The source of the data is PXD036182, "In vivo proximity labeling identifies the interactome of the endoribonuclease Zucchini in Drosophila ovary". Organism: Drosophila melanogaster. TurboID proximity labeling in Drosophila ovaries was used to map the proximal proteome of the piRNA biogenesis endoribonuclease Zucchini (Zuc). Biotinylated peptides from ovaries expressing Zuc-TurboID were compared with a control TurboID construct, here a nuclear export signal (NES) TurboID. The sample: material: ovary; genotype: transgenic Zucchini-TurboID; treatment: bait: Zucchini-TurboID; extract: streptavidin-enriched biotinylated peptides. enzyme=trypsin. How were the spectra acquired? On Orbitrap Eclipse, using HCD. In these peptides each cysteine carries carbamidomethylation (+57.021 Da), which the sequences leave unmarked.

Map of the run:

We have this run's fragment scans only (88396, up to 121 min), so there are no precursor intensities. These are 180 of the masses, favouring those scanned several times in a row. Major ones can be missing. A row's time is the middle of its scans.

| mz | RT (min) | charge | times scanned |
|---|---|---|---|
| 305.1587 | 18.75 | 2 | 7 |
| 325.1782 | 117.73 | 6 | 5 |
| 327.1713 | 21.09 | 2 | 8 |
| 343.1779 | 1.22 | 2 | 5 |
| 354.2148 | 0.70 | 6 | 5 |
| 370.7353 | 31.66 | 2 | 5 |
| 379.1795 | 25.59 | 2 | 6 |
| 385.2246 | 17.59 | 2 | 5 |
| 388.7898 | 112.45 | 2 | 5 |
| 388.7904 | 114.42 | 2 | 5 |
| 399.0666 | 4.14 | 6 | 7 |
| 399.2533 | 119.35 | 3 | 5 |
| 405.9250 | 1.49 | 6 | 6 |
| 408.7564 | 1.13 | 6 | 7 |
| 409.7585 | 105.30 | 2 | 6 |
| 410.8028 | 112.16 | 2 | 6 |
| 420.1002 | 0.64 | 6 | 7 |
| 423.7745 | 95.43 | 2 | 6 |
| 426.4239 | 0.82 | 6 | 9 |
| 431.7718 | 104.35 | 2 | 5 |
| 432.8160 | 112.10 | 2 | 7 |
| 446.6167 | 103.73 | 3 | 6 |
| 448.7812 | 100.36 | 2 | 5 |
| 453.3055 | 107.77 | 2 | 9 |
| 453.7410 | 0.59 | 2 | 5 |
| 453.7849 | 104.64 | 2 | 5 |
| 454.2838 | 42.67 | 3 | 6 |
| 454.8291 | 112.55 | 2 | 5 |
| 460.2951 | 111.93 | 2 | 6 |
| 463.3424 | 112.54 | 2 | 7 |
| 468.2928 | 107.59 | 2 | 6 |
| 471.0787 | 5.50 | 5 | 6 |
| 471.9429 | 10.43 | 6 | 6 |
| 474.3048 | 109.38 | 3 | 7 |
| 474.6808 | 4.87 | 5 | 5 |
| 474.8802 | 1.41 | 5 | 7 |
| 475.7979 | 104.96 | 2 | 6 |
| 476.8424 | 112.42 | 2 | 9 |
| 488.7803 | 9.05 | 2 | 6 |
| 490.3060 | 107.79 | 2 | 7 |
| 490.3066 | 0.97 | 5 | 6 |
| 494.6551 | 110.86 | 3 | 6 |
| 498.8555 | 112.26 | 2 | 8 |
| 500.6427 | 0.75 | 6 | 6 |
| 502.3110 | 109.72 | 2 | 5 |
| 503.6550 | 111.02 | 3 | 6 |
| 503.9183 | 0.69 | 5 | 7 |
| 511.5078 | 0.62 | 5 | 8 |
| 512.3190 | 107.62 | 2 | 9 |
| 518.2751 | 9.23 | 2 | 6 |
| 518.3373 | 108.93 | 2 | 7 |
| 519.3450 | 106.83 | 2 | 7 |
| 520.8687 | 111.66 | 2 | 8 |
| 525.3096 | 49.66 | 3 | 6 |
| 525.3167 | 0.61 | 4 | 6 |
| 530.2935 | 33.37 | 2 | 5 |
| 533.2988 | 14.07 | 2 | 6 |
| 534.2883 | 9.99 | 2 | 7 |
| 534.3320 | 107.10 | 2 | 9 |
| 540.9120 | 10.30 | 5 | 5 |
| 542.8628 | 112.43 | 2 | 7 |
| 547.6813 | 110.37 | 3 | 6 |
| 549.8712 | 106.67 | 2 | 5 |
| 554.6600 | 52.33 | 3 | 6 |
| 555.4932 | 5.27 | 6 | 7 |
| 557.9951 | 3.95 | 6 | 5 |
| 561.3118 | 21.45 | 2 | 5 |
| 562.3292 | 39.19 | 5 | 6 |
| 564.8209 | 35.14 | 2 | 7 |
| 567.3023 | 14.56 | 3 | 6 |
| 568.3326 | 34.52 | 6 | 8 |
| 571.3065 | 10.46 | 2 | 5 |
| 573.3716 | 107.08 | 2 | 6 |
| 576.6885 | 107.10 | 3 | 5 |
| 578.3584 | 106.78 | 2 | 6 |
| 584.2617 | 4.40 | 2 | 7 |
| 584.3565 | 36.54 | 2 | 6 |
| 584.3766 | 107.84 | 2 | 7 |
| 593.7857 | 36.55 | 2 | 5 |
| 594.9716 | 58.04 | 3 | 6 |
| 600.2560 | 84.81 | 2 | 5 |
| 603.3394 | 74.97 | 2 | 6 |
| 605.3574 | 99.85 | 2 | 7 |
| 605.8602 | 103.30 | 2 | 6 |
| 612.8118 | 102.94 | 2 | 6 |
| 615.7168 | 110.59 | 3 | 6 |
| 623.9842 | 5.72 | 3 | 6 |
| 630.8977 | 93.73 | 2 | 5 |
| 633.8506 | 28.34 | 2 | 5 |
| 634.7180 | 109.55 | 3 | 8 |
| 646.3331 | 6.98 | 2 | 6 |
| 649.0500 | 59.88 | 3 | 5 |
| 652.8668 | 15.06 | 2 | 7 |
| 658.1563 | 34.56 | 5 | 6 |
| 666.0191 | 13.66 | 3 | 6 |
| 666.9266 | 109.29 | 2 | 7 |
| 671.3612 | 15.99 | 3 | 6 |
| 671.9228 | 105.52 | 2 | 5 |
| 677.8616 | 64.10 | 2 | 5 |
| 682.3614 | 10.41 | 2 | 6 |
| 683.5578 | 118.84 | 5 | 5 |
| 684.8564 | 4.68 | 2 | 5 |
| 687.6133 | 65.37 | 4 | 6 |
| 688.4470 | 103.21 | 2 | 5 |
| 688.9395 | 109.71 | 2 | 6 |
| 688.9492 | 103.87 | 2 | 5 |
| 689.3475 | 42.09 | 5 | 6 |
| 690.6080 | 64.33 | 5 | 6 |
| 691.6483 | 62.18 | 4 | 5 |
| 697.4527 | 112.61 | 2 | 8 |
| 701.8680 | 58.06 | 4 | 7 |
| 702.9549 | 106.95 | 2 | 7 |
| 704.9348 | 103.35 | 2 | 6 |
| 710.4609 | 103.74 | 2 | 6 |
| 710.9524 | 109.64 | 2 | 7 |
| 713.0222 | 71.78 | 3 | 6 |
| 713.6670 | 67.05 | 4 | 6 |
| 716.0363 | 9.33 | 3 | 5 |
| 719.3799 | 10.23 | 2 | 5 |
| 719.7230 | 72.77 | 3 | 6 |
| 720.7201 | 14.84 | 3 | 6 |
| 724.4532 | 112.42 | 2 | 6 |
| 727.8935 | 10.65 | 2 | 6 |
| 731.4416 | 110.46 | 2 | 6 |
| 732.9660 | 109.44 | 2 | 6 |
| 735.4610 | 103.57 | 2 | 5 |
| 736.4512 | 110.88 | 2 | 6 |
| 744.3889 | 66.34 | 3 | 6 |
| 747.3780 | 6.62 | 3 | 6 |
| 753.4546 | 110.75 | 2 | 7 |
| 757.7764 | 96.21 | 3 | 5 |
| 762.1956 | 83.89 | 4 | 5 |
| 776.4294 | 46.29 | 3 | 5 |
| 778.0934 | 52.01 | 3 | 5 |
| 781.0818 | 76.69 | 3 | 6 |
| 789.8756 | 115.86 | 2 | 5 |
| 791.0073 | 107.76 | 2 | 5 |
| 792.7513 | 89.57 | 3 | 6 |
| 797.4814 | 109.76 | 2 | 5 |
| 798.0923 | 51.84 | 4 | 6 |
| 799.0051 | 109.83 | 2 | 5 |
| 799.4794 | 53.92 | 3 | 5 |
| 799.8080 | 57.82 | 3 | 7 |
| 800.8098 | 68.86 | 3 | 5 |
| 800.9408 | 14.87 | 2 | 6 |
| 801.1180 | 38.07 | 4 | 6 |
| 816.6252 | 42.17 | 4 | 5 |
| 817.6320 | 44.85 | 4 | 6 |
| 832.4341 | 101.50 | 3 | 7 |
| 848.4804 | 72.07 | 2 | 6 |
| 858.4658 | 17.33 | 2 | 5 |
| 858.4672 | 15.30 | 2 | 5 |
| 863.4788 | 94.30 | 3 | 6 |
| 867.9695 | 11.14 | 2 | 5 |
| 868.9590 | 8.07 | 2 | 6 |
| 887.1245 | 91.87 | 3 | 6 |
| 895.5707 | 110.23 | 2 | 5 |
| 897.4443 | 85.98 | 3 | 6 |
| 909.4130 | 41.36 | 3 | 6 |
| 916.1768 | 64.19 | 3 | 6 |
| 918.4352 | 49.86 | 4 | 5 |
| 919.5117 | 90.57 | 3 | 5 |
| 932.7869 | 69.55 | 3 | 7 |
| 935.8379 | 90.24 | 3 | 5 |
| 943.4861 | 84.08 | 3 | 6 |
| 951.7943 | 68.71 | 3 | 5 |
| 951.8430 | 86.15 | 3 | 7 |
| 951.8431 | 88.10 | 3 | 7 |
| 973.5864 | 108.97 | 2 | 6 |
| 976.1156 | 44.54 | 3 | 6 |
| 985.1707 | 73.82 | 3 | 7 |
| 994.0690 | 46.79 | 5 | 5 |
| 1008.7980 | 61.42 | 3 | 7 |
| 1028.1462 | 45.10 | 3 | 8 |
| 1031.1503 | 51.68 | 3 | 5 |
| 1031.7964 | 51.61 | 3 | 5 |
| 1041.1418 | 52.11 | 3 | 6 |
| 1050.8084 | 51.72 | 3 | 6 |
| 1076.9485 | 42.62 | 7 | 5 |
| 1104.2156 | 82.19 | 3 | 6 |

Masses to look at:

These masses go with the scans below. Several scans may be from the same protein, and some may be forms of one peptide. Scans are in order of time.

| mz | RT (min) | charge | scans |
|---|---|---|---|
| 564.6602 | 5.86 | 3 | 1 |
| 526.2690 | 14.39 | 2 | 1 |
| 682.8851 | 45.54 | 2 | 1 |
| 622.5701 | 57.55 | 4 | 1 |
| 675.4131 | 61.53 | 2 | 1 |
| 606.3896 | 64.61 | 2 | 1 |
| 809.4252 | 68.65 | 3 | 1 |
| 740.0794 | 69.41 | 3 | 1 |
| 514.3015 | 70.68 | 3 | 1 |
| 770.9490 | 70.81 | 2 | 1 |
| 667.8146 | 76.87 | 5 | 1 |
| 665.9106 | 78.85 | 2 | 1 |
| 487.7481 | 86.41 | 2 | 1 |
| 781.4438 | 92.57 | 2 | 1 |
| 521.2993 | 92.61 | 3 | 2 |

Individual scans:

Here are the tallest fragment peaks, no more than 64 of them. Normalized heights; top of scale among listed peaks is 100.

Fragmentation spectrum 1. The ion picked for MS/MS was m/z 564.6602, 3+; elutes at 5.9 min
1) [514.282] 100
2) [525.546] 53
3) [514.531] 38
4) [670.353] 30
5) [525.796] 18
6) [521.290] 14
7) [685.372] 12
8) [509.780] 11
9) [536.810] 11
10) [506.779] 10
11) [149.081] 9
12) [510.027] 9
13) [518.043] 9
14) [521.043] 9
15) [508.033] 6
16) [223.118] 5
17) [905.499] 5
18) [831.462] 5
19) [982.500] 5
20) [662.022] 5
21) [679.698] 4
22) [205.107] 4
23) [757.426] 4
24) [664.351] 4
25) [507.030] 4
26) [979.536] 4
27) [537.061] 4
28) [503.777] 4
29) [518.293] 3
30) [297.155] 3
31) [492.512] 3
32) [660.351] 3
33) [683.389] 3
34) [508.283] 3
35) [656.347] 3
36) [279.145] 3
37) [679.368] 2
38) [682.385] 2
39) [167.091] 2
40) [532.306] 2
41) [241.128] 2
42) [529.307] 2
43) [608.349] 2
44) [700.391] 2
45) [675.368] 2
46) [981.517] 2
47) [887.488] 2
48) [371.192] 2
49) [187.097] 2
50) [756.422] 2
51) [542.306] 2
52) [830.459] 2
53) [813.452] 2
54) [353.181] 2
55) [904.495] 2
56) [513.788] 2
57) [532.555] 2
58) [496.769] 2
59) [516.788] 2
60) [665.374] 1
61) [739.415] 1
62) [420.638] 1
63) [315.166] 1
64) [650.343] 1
Assignment: no peptide assigned

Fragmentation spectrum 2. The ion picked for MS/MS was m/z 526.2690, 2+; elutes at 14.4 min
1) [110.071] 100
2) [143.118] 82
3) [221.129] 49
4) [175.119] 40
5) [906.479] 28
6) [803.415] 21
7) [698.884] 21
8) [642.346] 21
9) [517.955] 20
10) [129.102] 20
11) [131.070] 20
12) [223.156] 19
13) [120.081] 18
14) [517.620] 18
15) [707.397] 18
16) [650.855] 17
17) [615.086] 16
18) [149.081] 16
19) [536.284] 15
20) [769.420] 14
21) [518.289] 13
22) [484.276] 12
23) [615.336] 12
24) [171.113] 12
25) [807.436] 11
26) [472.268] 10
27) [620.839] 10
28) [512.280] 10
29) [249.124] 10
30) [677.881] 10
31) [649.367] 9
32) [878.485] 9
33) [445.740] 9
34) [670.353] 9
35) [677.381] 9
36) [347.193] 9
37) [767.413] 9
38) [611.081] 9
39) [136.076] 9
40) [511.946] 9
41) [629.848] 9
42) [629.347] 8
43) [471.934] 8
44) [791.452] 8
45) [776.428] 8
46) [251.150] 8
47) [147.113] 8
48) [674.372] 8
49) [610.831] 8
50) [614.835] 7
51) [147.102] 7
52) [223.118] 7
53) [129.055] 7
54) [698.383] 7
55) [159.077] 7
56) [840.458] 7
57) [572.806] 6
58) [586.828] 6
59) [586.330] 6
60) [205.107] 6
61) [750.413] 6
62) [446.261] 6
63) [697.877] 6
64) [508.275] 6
Assignment: TFEEVVAEK (high, 90%)
Source protein: Aluminum tubes, isoform G (alt, Q960Y8)
Assignments: 221.129 = a2, 803.415 = y7, 129.102 = y1-H2O, 120.081 = immonium F, 249.124 = b2, 347.193 = y3, 147.113 = y1, 674.372 = y6, 446.261 = y4
Further peaks fit a co-eluting peptide: GSTGTLGNFAK [z=2] - 536.284 = y5, 649.367 = y6, 750.413 = y7, 807.436 = y8

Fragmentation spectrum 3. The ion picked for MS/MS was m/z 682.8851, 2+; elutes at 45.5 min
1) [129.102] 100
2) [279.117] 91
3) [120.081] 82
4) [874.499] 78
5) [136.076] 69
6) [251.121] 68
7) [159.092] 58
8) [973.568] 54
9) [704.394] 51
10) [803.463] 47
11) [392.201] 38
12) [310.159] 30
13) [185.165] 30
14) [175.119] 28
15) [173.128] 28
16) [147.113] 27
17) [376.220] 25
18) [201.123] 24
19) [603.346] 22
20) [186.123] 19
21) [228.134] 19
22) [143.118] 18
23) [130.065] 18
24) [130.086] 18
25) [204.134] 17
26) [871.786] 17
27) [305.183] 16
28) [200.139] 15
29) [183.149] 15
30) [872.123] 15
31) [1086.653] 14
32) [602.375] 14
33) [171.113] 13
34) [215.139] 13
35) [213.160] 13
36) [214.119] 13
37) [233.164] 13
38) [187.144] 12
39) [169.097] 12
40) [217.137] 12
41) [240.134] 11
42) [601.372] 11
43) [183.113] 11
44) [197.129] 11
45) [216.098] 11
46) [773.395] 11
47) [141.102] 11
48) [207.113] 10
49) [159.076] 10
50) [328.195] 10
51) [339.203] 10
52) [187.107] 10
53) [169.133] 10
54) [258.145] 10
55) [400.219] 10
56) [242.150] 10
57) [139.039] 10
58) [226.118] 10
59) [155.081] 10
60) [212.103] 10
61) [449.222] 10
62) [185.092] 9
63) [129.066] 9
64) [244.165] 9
Assignment: MFIVAVTGGIATGK (very high, 99%)
Source protein: Dephospho-CoA kinase domain-containing protein (Dpck, Q8SWY7)
Assignments: 129.102 = y1-H2O, 279.117 = b2, 120.081 = immonium F, 874.499 = y10, 251.121 = a2, 973.568 = y11, 704.394 = y8, 803.463 = y9, 392.201 = b3, 185.165 = int IV-CO, 173.128 = int VT-CO, 147.113 = y1, 376.220 = y4, 201.123 = int VT, 603.346 = y7, 186.123 = y2-H2O, 228.134 = int GGI, 143.118 = int VA-CO, 130.086 = y1-NH3, 204.134 = y2, 305.183 = y3, 1086.653 = y12, 171.113 = int VA, 213.160 = int IV, 240.134 = int VTG-H2O, 183.113 = int VT-H2O, 216.098 = int TGG, 159.076 = int TG, 187.107 = y2-NH3, 258.145 = int VTG, 242.150 = int GIA

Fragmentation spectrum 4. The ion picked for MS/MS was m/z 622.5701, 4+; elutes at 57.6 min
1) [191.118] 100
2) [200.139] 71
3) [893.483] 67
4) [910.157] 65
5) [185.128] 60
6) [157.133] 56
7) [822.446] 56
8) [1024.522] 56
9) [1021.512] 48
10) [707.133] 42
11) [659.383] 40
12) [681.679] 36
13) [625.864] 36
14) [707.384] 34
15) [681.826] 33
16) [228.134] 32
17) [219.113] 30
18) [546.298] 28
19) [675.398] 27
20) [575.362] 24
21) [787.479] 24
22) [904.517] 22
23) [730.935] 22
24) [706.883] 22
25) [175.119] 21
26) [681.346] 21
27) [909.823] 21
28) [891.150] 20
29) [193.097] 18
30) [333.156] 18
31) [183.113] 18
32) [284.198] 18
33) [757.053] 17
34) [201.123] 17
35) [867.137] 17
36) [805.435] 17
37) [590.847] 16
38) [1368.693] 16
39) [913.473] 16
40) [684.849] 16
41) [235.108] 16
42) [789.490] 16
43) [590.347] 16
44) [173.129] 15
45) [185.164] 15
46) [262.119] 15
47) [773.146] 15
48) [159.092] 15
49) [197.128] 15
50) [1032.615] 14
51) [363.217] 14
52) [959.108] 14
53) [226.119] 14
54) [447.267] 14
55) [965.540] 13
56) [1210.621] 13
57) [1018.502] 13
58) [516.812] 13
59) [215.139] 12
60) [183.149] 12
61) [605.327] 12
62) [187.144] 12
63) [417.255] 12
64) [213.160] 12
Assignment: AFNISESEKISASVMAYIERNK (very high, 99%)
Source protein: Trehalase (Treh, Q9W2M2)
Assignments: 191.118 = a2, 893.483 = y7, 822.446 = y6, 1024.522 = y8, 1021.512 = y18(2+), 659.383 = y5, 681.679 = y18(3+)+i, 219.113 = b2, 546.298 = y4, 681.346 = y18(3+), 333.156 = b3, 757.053 = y20(3+), 805.435 = y14(2+), 1368.693 = y12, 913.473 = y16(2+), 684.849 = y12(2+), 1210.621 = y10, 417.255 = y3

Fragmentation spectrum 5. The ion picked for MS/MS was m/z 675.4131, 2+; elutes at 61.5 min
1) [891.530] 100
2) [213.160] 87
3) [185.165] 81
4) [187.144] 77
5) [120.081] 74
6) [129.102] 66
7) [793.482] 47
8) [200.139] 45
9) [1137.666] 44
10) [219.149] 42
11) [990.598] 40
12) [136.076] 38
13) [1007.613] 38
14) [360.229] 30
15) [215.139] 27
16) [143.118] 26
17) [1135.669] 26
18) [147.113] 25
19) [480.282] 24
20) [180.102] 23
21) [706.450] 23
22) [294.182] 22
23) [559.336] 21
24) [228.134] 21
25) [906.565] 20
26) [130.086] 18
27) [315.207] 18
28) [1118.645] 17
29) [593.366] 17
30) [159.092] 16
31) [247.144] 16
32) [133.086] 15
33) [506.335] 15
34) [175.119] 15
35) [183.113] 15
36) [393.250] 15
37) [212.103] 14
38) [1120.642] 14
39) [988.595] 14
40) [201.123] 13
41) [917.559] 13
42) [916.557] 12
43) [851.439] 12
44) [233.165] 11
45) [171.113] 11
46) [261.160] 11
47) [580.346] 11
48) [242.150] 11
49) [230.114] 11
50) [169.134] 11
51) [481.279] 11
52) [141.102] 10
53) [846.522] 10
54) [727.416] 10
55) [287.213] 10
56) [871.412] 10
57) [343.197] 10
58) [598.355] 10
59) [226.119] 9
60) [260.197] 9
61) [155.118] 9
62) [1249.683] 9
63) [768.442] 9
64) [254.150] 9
Assignment: VLFVGQTVLVFK (very high, 99%)
Source protein: Gamma-tubulin complex component 4 homolog (Grip75, Q9VKU7)
Assignments: 891.530 = y8, 213.160 = b2, 185.165 = a2, 120.081 = immonium F, 129.102 = y1-H2O, 1137.666 = y10, 990.598 = y9, 360.229 = b3, 147.113 = y1, 706.450 = y6, 294.182 = y2, 130.086 = y1-NH3, 506.335 = y4, 393.250 = y3, 1120.642 = y10-NH3, 727.416 = b7-H2O
Further peaks fit a co-eluting peptide: TLQTISLLGYLK [z=2] - 215.139 = b2, 260.197 = y2, 343.197 = b3, 480.282 = y4, 593.366 = y5, 793.482 = y7, 906.565 = y8, 1007.613 = y9, 1135.669 = y10

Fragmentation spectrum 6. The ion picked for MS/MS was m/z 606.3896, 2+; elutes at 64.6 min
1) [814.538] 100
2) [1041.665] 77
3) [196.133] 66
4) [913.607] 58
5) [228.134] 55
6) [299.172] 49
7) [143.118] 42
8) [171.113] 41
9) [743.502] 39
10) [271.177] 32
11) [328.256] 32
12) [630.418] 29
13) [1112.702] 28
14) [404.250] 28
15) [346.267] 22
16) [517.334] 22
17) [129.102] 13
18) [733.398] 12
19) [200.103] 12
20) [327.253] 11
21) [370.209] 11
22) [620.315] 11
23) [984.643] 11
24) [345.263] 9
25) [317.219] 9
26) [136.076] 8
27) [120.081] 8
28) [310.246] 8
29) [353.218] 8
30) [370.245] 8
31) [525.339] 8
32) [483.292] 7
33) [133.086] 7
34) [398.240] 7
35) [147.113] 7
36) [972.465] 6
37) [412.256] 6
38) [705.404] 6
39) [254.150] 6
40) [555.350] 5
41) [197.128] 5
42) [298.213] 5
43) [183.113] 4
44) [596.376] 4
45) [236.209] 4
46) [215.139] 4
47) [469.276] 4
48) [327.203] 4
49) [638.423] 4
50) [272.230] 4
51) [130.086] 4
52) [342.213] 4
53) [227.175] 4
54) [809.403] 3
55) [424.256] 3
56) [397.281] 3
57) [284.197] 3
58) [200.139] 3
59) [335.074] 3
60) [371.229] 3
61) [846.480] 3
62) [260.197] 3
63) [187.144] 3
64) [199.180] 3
Assignment: no peptide assigned

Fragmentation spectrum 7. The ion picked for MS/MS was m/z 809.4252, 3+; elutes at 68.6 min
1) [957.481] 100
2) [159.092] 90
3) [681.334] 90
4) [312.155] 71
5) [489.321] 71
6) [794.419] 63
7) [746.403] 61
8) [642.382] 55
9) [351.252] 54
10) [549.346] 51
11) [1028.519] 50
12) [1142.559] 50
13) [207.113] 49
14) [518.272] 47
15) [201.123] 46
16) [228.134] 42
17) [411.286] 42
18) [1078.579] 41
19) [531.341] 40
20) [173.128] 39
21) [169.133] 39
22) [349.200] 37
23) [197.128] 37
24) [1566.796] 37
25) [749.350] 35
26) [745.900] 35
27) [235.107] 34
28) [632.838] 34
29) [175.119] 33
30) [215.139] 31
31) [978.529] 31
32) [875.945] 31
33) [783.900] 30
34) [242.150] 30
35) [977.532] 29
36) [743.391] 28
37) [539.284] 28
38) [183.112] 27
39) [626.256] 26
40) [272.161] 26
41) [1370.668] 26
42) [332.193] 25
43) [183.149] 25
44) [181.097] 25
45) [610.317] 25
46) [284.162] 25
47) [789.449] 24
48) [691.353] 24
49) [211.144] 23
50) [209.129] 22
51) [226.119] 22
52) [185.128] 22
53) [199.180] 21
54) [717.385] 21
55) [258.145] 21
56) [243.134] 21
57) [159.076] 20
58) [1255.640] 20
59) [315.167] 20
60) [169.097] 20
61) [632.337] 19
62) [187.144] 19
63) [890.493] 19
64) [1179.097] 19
Assignment: SALSTTSIVPVDLNAYLYWNAK (very high, 99%)
Source protein: Trehalase (Treh, Q9W2M2)
Assignments: 957.481 = y7, 159.092 = immonium W, 681.334 = y5, 312.155 = int PVD, 794.419 = y6, 1028.519 = y8, 1142.559 = y9, 518.272 = y4, 201.123 = y2-NH3, 1566.796 = y13, 783.900 = y13(2+), 743.391 = b8-H2O, 539.284 = int PVDLN, 272.161 = b3, 1370.668 = y11, 332.193 = y3, 610.317 = int PVDLNA, 159.076 = b2, 1255.640 = y10, 315.167 = y3-NH3

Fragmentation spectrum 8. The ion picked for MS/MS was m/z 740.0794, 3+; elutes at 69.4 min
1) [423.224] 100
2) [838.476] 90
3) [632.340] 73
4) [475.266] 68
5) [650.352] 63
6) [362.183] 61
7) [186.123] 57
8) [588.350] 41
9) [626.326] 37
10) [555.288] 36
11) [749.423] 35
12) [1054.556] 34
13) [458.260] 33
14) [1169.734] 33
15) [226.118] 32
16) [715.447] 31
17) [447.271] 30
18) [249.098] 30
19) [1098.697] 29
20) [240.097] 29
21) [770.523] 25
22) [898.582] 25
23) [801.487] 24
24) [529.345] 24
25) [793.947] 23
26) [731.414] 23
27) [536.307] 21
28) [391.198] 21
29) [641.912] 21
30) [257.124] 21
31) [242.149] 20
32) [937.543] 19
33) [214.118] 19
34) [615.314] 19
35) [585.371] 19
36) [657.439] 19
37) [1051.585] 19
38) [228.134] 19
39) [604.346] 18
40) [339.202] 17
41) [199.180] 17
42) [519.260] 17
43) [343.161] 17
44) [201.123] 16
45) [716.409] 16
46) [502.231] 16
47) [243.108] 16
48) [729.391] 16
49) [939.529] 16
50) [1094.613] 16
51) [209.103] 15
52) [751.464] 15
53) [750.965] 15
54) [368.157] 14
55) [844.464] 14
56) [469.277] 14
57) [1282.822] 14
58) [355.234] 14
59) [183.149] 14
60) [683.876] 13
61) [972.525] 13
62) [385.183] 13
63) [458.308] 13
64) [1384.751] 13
Assignment: LLQNYPPIDINVVIAHAGSLA (very high, 99%)
Source protein: TBC1 domain family member 13 (GAPsec, Q95TT8)
Assignments: 423.224 = int PPID, 838.476 = y9, 632.340 = b5, 650.352 = int PPIDIN, 626.326 = y7, 555.288 = y6, 1054.556 = b9, 793.947 = y16(2+), 536.307 = int PPIDI, 937.543 = y10, 615.314 = b5-NH3, 1051.585 = y11, 604.346 = a5, 199.180 = a2, 343.161 = int DIN, 729.391 = b6, 939.529 = b8, 469.277 = b4, 355.234 = b3

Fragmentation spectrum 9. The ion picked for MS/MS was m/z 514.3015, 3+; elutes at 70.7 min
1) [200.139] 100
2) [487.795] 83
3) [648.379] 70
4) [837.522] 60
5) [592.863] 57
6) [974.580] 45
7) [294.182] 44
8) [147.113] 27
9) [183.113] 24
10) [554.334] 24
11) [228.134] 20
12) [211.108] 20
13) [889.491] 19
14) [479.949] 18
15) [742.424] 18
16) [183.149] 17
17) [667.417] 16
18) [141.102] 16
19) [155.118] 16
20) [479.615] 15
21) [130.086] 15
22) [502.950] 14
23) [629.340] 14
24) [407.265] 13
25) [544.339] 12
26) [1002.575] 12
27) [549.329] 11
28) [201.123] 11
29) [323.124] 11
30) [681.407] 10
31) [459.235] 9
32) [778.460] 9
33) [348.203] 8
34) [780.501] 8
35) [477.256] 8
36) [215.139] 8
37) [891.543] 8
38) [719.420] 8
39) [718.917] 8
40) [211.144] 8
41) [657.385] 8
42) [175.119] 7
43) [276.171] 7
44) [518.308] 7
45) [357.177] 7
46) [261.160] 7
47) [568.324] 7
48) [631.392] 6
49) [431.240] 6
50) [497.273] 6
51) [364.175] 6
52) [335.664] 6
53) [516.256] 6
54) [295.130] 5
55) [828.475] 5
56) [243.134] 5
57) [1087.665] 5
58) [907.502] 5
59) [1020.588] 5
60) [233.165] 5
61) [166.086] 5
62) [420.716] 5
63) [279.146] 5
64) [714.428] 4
Assignment: NLEPIHGLIFLFK (very high, 99%)
Source protein: Ubiquitin carboxyl-terminal hydrolase (Uch-L5, Q9XZ61)
Assignments: 200.139 = a2, 487.795 = y8(2+), 648.379 = y11-H2O(2+), 837.522 = y7, 592.863 = y10(2+), 974.580 = y8, 294.182 = y2, 147.113 = y1, 554.334 = y4, 228.134 = b2, 211.108 = b2-NH3, 183.149 = int PI-CO, 667.417 = y5, 130.086 = y1-NH3, 407.265 = y3, 544.339 = y9(2+), 348.203 = int PIH, 780.501 = y6, 215.139 = int LE-CO, 211.144 = int PI, 657.385 = y11(2+), 276.171 = y2-H2O, 518.308 = int PIHGL, 357.177 = b3, 261.160 = int IF, 631.392 = int PIHGLI, 243.134 = int LE, 1087.665 = y9, 233.165 = int IF-CO

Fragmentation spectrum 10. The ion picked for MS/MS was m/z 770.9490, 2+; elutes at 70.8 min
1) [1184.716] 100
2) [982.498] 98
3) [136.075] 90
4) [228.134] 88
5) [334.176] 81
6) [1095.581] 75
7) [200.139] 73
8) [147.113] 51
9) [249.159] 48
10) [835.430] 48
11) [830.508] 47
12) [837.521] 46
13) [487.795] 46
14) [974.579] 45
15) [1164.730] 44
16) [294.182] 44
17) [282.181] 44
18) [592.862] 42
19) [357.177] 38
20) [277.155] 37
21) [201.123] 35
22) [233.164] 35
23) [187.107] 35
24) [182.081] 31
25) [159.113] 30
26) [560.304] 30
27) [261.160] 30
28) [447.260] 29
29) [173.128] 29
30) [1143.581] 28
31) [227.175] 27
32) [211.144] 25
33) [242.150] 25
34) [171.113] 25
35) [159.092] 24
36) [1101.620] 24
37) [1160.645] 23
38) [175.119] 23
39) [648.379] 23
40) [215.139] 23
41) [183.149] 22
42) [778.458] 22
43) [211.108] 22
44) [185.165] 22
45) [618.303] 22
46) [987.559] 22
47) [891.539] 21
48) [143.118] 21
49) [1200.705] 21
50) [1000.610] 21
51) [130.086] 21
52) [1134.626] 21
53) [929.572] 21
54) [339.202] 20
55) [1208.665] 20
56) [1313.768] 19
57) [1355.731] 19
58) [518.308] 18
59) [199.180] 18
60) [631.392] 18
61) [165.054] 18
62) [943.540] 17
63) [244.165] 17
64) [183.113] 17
The same neutral mass as scan 9, in a different charge state and at about the same time. The peaks in common include scan 9's b2, b3, y1, y2, y7, y8, y8(2+) and y10(2+).
Assignment: NLEPIHGLIFLFK (very high, 99%)
Source protein: Ubiquitin carboxyl-terminal hydrolase (Uch-L5, Q9XZ61)
Assignments: 1184.716 = y10, 228.134 = b2, 200.139 = a2, 147.113 = y1, 837.521 = y7, 487.795 = y8(2+), 974.579 = y8, 294.182 = y2, 592.862 = y10(2+), 357.177 = b3, 277.155 = y2-NH3, 648.379 = y11-H2O(2+), 211.108 = b2-NH3, 987.559 = b9, 130.086 = y1-NH3, 1134.626 = b10, 1313.768 = y11, 518.308 = int PIHGL, 631.392 = int PIHGLI

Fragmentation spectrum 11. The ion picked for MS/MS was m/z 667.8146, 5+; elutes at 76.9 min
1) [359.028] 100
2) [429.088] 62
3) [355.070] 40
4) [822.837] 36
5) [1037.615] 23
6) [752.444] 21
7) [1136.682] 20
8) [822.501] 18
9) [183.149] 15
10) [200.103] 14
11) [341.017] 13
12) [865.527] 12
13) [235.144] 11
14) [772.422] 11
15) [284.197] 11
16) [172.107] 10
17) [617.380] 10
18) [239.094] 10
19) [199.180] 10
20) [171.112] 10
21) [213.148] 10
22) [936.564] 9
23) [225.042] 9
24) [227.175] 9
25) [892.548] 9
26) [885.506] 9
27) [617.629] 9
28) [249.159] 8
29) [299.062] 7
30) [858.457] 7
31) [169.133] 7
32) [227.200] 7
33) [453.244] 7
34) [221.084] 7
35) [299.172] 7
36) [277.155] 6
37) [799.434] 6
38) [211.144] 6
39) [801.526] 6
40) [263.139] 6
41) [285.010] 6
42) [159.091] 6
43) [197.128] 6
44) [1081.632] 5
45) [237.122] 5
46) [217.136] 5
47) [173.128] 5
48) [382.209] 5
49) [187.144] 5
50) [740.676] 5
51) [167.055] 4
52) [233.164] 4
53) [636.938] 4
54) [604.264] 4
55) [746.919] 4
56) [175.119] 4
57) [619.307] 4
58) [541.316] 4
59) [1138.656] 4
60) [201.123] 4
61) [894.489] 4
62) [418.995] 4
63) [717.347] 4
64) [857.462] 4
Assignment: no confident match

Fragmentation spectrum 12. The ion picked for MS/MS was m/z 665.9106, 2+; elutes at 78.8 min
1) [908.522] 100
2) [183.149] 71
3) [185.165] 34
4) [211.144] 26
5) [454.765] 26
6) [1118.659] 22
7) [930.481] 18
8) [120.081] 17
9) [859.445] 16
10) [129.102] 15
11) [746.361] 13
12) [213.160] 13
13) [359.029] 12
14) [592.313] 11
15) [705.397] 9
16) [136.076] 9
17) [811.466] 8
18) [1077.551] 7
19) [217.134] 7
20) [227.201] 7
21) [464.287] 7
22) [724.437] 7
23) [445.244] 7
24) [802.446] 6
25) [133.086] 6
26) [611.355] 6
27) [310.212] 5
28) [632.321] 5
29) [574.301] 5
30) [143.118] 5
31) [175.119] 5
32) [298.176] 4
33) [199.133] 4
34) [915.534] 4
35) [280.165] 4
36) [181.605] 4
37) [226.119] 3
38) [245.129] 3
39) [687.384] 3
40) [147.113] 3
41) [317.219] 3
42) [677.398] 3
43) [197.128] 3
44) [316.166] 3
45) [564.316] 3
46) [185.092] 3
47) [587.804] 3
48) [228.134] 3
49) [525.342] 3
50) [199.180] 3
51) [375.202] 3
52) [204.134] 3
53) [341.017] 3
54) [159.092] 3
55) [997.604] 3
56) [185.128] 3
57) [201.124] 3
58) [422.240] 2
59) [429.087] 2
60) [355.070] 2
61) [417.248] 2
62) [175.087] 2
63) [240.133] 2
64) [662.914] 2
Assignment: IVPIPSLFFIGK (very high, 99%)
Source protein: UBX domain-containing protein 4 (anon-WO0172774.24, Q9Y114)
Assignments: 908.522 = y8, 183.149 = int PI-CO, 185.165 = a2, 211.144 = int PI, 454.765 = y8(2+), 1118.659 = y10, 120.081 = immonium F, 129.102 = y1-H2O, 213.160 = b2, 592.313 = int PSLFF, 705.397 = int PSLFFI, 811.466 = y7, 464.287 = y4, 724.437 = y6, 445.244 = int PSLF, 611.355 = y5, 310.212 = b3, 298.176 = int IPS, 280.165 = int IPS-H2O, 147.113 = y1, 317.219 = y3, 197.128 = int VP, 185.092 = int PS, 204.134 = y2, 201.124 = int SL

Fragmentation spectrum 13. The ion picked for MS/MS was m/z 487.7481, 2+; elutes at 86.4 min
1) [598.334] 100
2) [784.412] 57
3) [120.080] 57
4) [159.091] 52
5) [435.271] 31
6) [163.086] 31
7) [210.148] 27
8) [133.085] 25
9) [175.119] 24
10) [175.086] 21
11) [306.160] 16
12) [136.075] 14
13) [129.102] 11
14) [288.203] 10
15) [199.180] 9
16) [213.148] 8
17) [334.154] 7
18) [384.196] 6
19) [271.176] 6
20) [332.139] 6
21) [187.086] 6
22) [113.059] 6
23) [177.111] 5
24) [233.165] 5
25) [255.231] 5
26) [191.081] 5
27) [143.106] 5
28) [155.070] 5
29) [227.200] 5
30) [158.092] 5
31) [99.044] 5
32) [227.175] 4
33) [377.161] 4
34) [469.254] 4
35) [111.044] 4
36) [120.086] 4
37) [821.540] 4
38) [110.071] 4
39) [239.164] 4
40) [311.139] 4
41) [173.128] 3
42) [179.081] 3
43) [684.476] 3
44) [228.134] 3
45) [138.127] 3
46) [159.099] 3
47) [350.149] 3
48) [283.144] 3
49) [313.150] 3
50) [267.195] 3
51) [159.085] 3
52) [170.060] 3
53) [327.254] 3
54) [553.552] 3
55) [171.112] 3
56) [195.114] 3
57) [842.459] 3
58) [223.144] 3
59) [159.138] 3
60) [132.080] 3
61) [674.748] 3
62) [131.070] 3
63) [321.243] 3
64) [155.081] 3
Assignment: TTSSYFLR (very low, 30%)
Source protein: procollagen-proline 4-dioxygenase (Dmel\CG15539, Q0KHY7), if the peptide is right
Assignments: 598.334 = y4, 120.080 = immonium F, 435.271 = y3, 175.119 = y1, 136.075 = immonium Y, 288.203 = y2, 271.176 = y2-NH3, 158.092 = y1-NH3

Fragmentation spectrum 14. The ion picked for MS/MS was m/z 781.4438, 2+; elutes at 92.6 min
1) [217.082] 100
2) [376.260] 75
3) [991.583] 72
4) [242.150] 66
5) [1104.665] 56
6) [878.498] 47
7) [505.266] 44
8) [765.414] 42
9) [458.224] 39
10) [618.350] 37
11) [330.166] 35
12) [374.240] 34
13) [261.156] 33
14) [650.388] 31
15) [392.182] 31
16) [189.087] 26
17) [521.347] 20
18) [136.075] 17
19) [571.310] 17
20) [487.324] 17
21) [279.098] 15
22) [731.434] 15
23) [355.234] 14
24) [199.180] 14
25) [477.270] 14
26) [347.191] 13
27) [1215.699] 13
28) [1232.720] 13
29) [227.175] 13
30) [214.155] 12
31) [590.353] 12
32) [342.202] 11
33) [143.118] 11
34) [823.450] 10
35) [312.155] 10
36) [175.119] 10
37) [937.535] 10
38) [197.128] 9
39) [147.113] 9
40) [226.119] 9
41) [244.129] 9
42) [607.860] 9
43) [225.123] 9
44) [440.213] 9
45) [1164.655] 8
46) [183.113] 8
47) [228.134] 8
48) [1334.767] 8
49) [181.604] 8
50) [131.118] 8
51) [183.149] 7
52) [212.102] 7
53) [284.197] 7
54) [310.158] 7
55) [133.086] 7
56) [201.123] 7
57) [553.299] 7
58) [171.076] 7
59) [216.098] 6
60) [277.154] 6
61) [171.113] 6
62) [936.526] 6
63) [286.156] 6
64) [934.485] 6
Assignment: SEIQILIDYLLNK (very high, 99%)
Source protein: Aluminum tubes, isoform G (alt, Q960Y8)
Assignments: 217.082 = b2, 991.583 = y8, 242.150 = int IQ, 1104.665 = y9, 878.498 = y7, 505.266 = int LIDY, 765.414 = y6, 458.224 = b4, 330.166 = b3, 374.240 = y3, 261.156 = y2, 650.388 = y5, 392.182 = int IDY, 189.087 = a2, 136.075 = immonium Y, 571.310 = b5, 487.324 = y4, 279.098 = int DY, 355.234 = int IQI, 199.180 = int IL-CO, 1215.699 = y10-NH3, 1232.720 = y10, 227.175 = int IL, 214.155 = int IQ-CO, 342.202 = int LID, 312.155 = b3-H2O, 147.113 = y1, 244.129 = y2-NH3, 607.860 = y10-H2O(2+), 440.213 = b4-H2O, 228.134 = int LN, 553.299 = b5-H2O, 277.154 = int YL

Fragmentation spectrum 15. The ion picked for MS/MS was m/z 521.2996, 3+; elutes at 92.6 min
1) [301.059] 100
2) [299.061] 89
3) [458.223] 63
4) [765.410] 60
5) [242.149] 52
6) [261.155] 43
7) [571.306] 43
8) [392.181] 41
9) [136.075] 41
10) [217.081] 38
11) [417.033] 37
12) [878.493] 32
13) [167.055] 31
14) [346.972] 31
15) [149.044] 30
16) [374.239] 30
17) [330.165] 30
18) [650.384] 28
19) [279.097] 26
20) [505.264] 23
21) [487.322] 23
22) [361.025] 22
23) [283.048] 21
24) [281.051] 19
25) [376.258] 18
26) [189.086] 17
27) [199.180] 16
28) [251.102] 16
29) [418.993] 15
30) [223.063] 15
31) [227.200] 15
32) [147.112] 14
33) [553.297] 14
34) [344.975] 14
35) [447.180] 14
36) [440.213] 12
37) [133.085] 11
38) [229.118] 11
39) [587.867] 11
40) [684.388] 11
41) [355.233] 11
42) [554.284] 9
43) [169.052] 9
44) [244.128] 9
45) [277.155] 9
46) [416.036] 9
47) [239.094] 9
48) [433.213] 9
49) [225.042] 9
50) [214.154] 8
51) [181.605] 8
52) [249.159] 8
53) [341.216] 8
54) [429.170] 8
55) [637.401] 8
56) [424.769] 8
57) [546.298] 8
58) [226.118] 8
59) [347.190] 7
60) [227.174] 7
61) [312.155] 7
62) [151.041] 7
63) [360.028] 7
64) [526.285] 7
Same neutral mass as scan 14, in a different charge state and at about the same time. The peaks in common include scan 14's b5, y1, y2, y3, y4, y5, y6 and y7.
Assignment: SEIQILIDYLLNK (very high, 99%)
Source protein: Aluminum tubes, isoform G (alt, Q960Y8)
Assignments: 458.223 = b4, 765.410 = y6, 261.155 = y2, 571.306 = b5, 392.181 = int IDY, 136.075 = immonium Y, 217.081 = b2, 878.493 = y7, 374.239 = y3, 330.165 = b3, 650.384 = y5, 505.264 = int LIDY, 487.322 = y4, 189.086 = a2, 147.112 = y1, 553.297 = b5-H2O, 440.213 = b4-H2O, 684.388 = b6, 355.233 = int IQI, 554.284 = b5-NH3, 244.128 = y2-NH3, 341.216 = int LLN, 312.155 = b3-H2O

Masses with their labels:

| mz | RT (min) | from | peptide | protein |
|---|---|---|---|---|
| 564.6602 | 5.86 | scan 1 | not assigned | - |
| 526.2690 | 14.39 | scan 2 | TFEEVVAEK | alt |
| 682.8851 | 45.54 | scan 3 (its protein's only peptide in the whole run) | MFIVAVTGGIATGK | Dpck (rests on one peptide) |
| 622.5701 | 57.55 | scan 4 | AFNISESEKISASVMAYIERNK | Treh |
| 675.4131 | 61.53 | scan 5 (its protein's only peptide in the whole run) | VLFVGQTVLVFK | Grip75 (rests on one peptide) |
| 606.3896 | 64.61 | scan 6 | not assigned | - |
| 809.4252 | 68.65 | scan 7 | SALSTTSIVPVDLNAYLYWNAK | Treh |
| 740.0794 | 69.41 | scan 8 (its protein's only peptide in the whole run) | LLQNYPPIDINVVIAHAGSLA | GAPsec (rests on one peptide) |
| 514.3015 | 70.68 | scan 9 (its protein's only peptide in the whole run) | NLEPIHGLIFLFK | Uch-L5 (rests on one peptide) |
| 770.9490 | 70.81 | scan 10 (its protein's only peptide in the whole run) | NLEPIHGLIFLFK | Uch-L5 (rests on one peptide) |
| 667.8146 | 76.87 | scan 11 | not assigned | - |
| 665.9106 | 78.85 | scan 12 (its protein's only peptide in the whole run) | IVPIPSLFFIGK | UBX domain-containing protein 4 (Q9Y114) (rests on one peptide) |
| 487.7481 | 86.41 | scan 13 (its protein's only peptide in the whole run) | TTSSYFLR (only a guess) | procollagen-proline 4-dioxygenase (Q0KHY7), if the peptide is right (rests on one peptide) |
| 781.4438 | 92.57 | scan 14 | SEIQILIDYLLNK | alt |
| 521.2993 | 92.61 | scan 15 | SEIQILIDYLLNK | alt |

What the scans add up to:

- Scans 2, 14 and 15: 2 peptides of Aluminum tubes, isoform G (alt, Q960Y8). These scans cover residues 31-39 and 318-330 of its 874 residues.
- Scans 4 and 7: 2 peptides of Trehalase (Treh, Q9W2M2). These scans cover residues 361-382 and 449-470 of its 596 residues.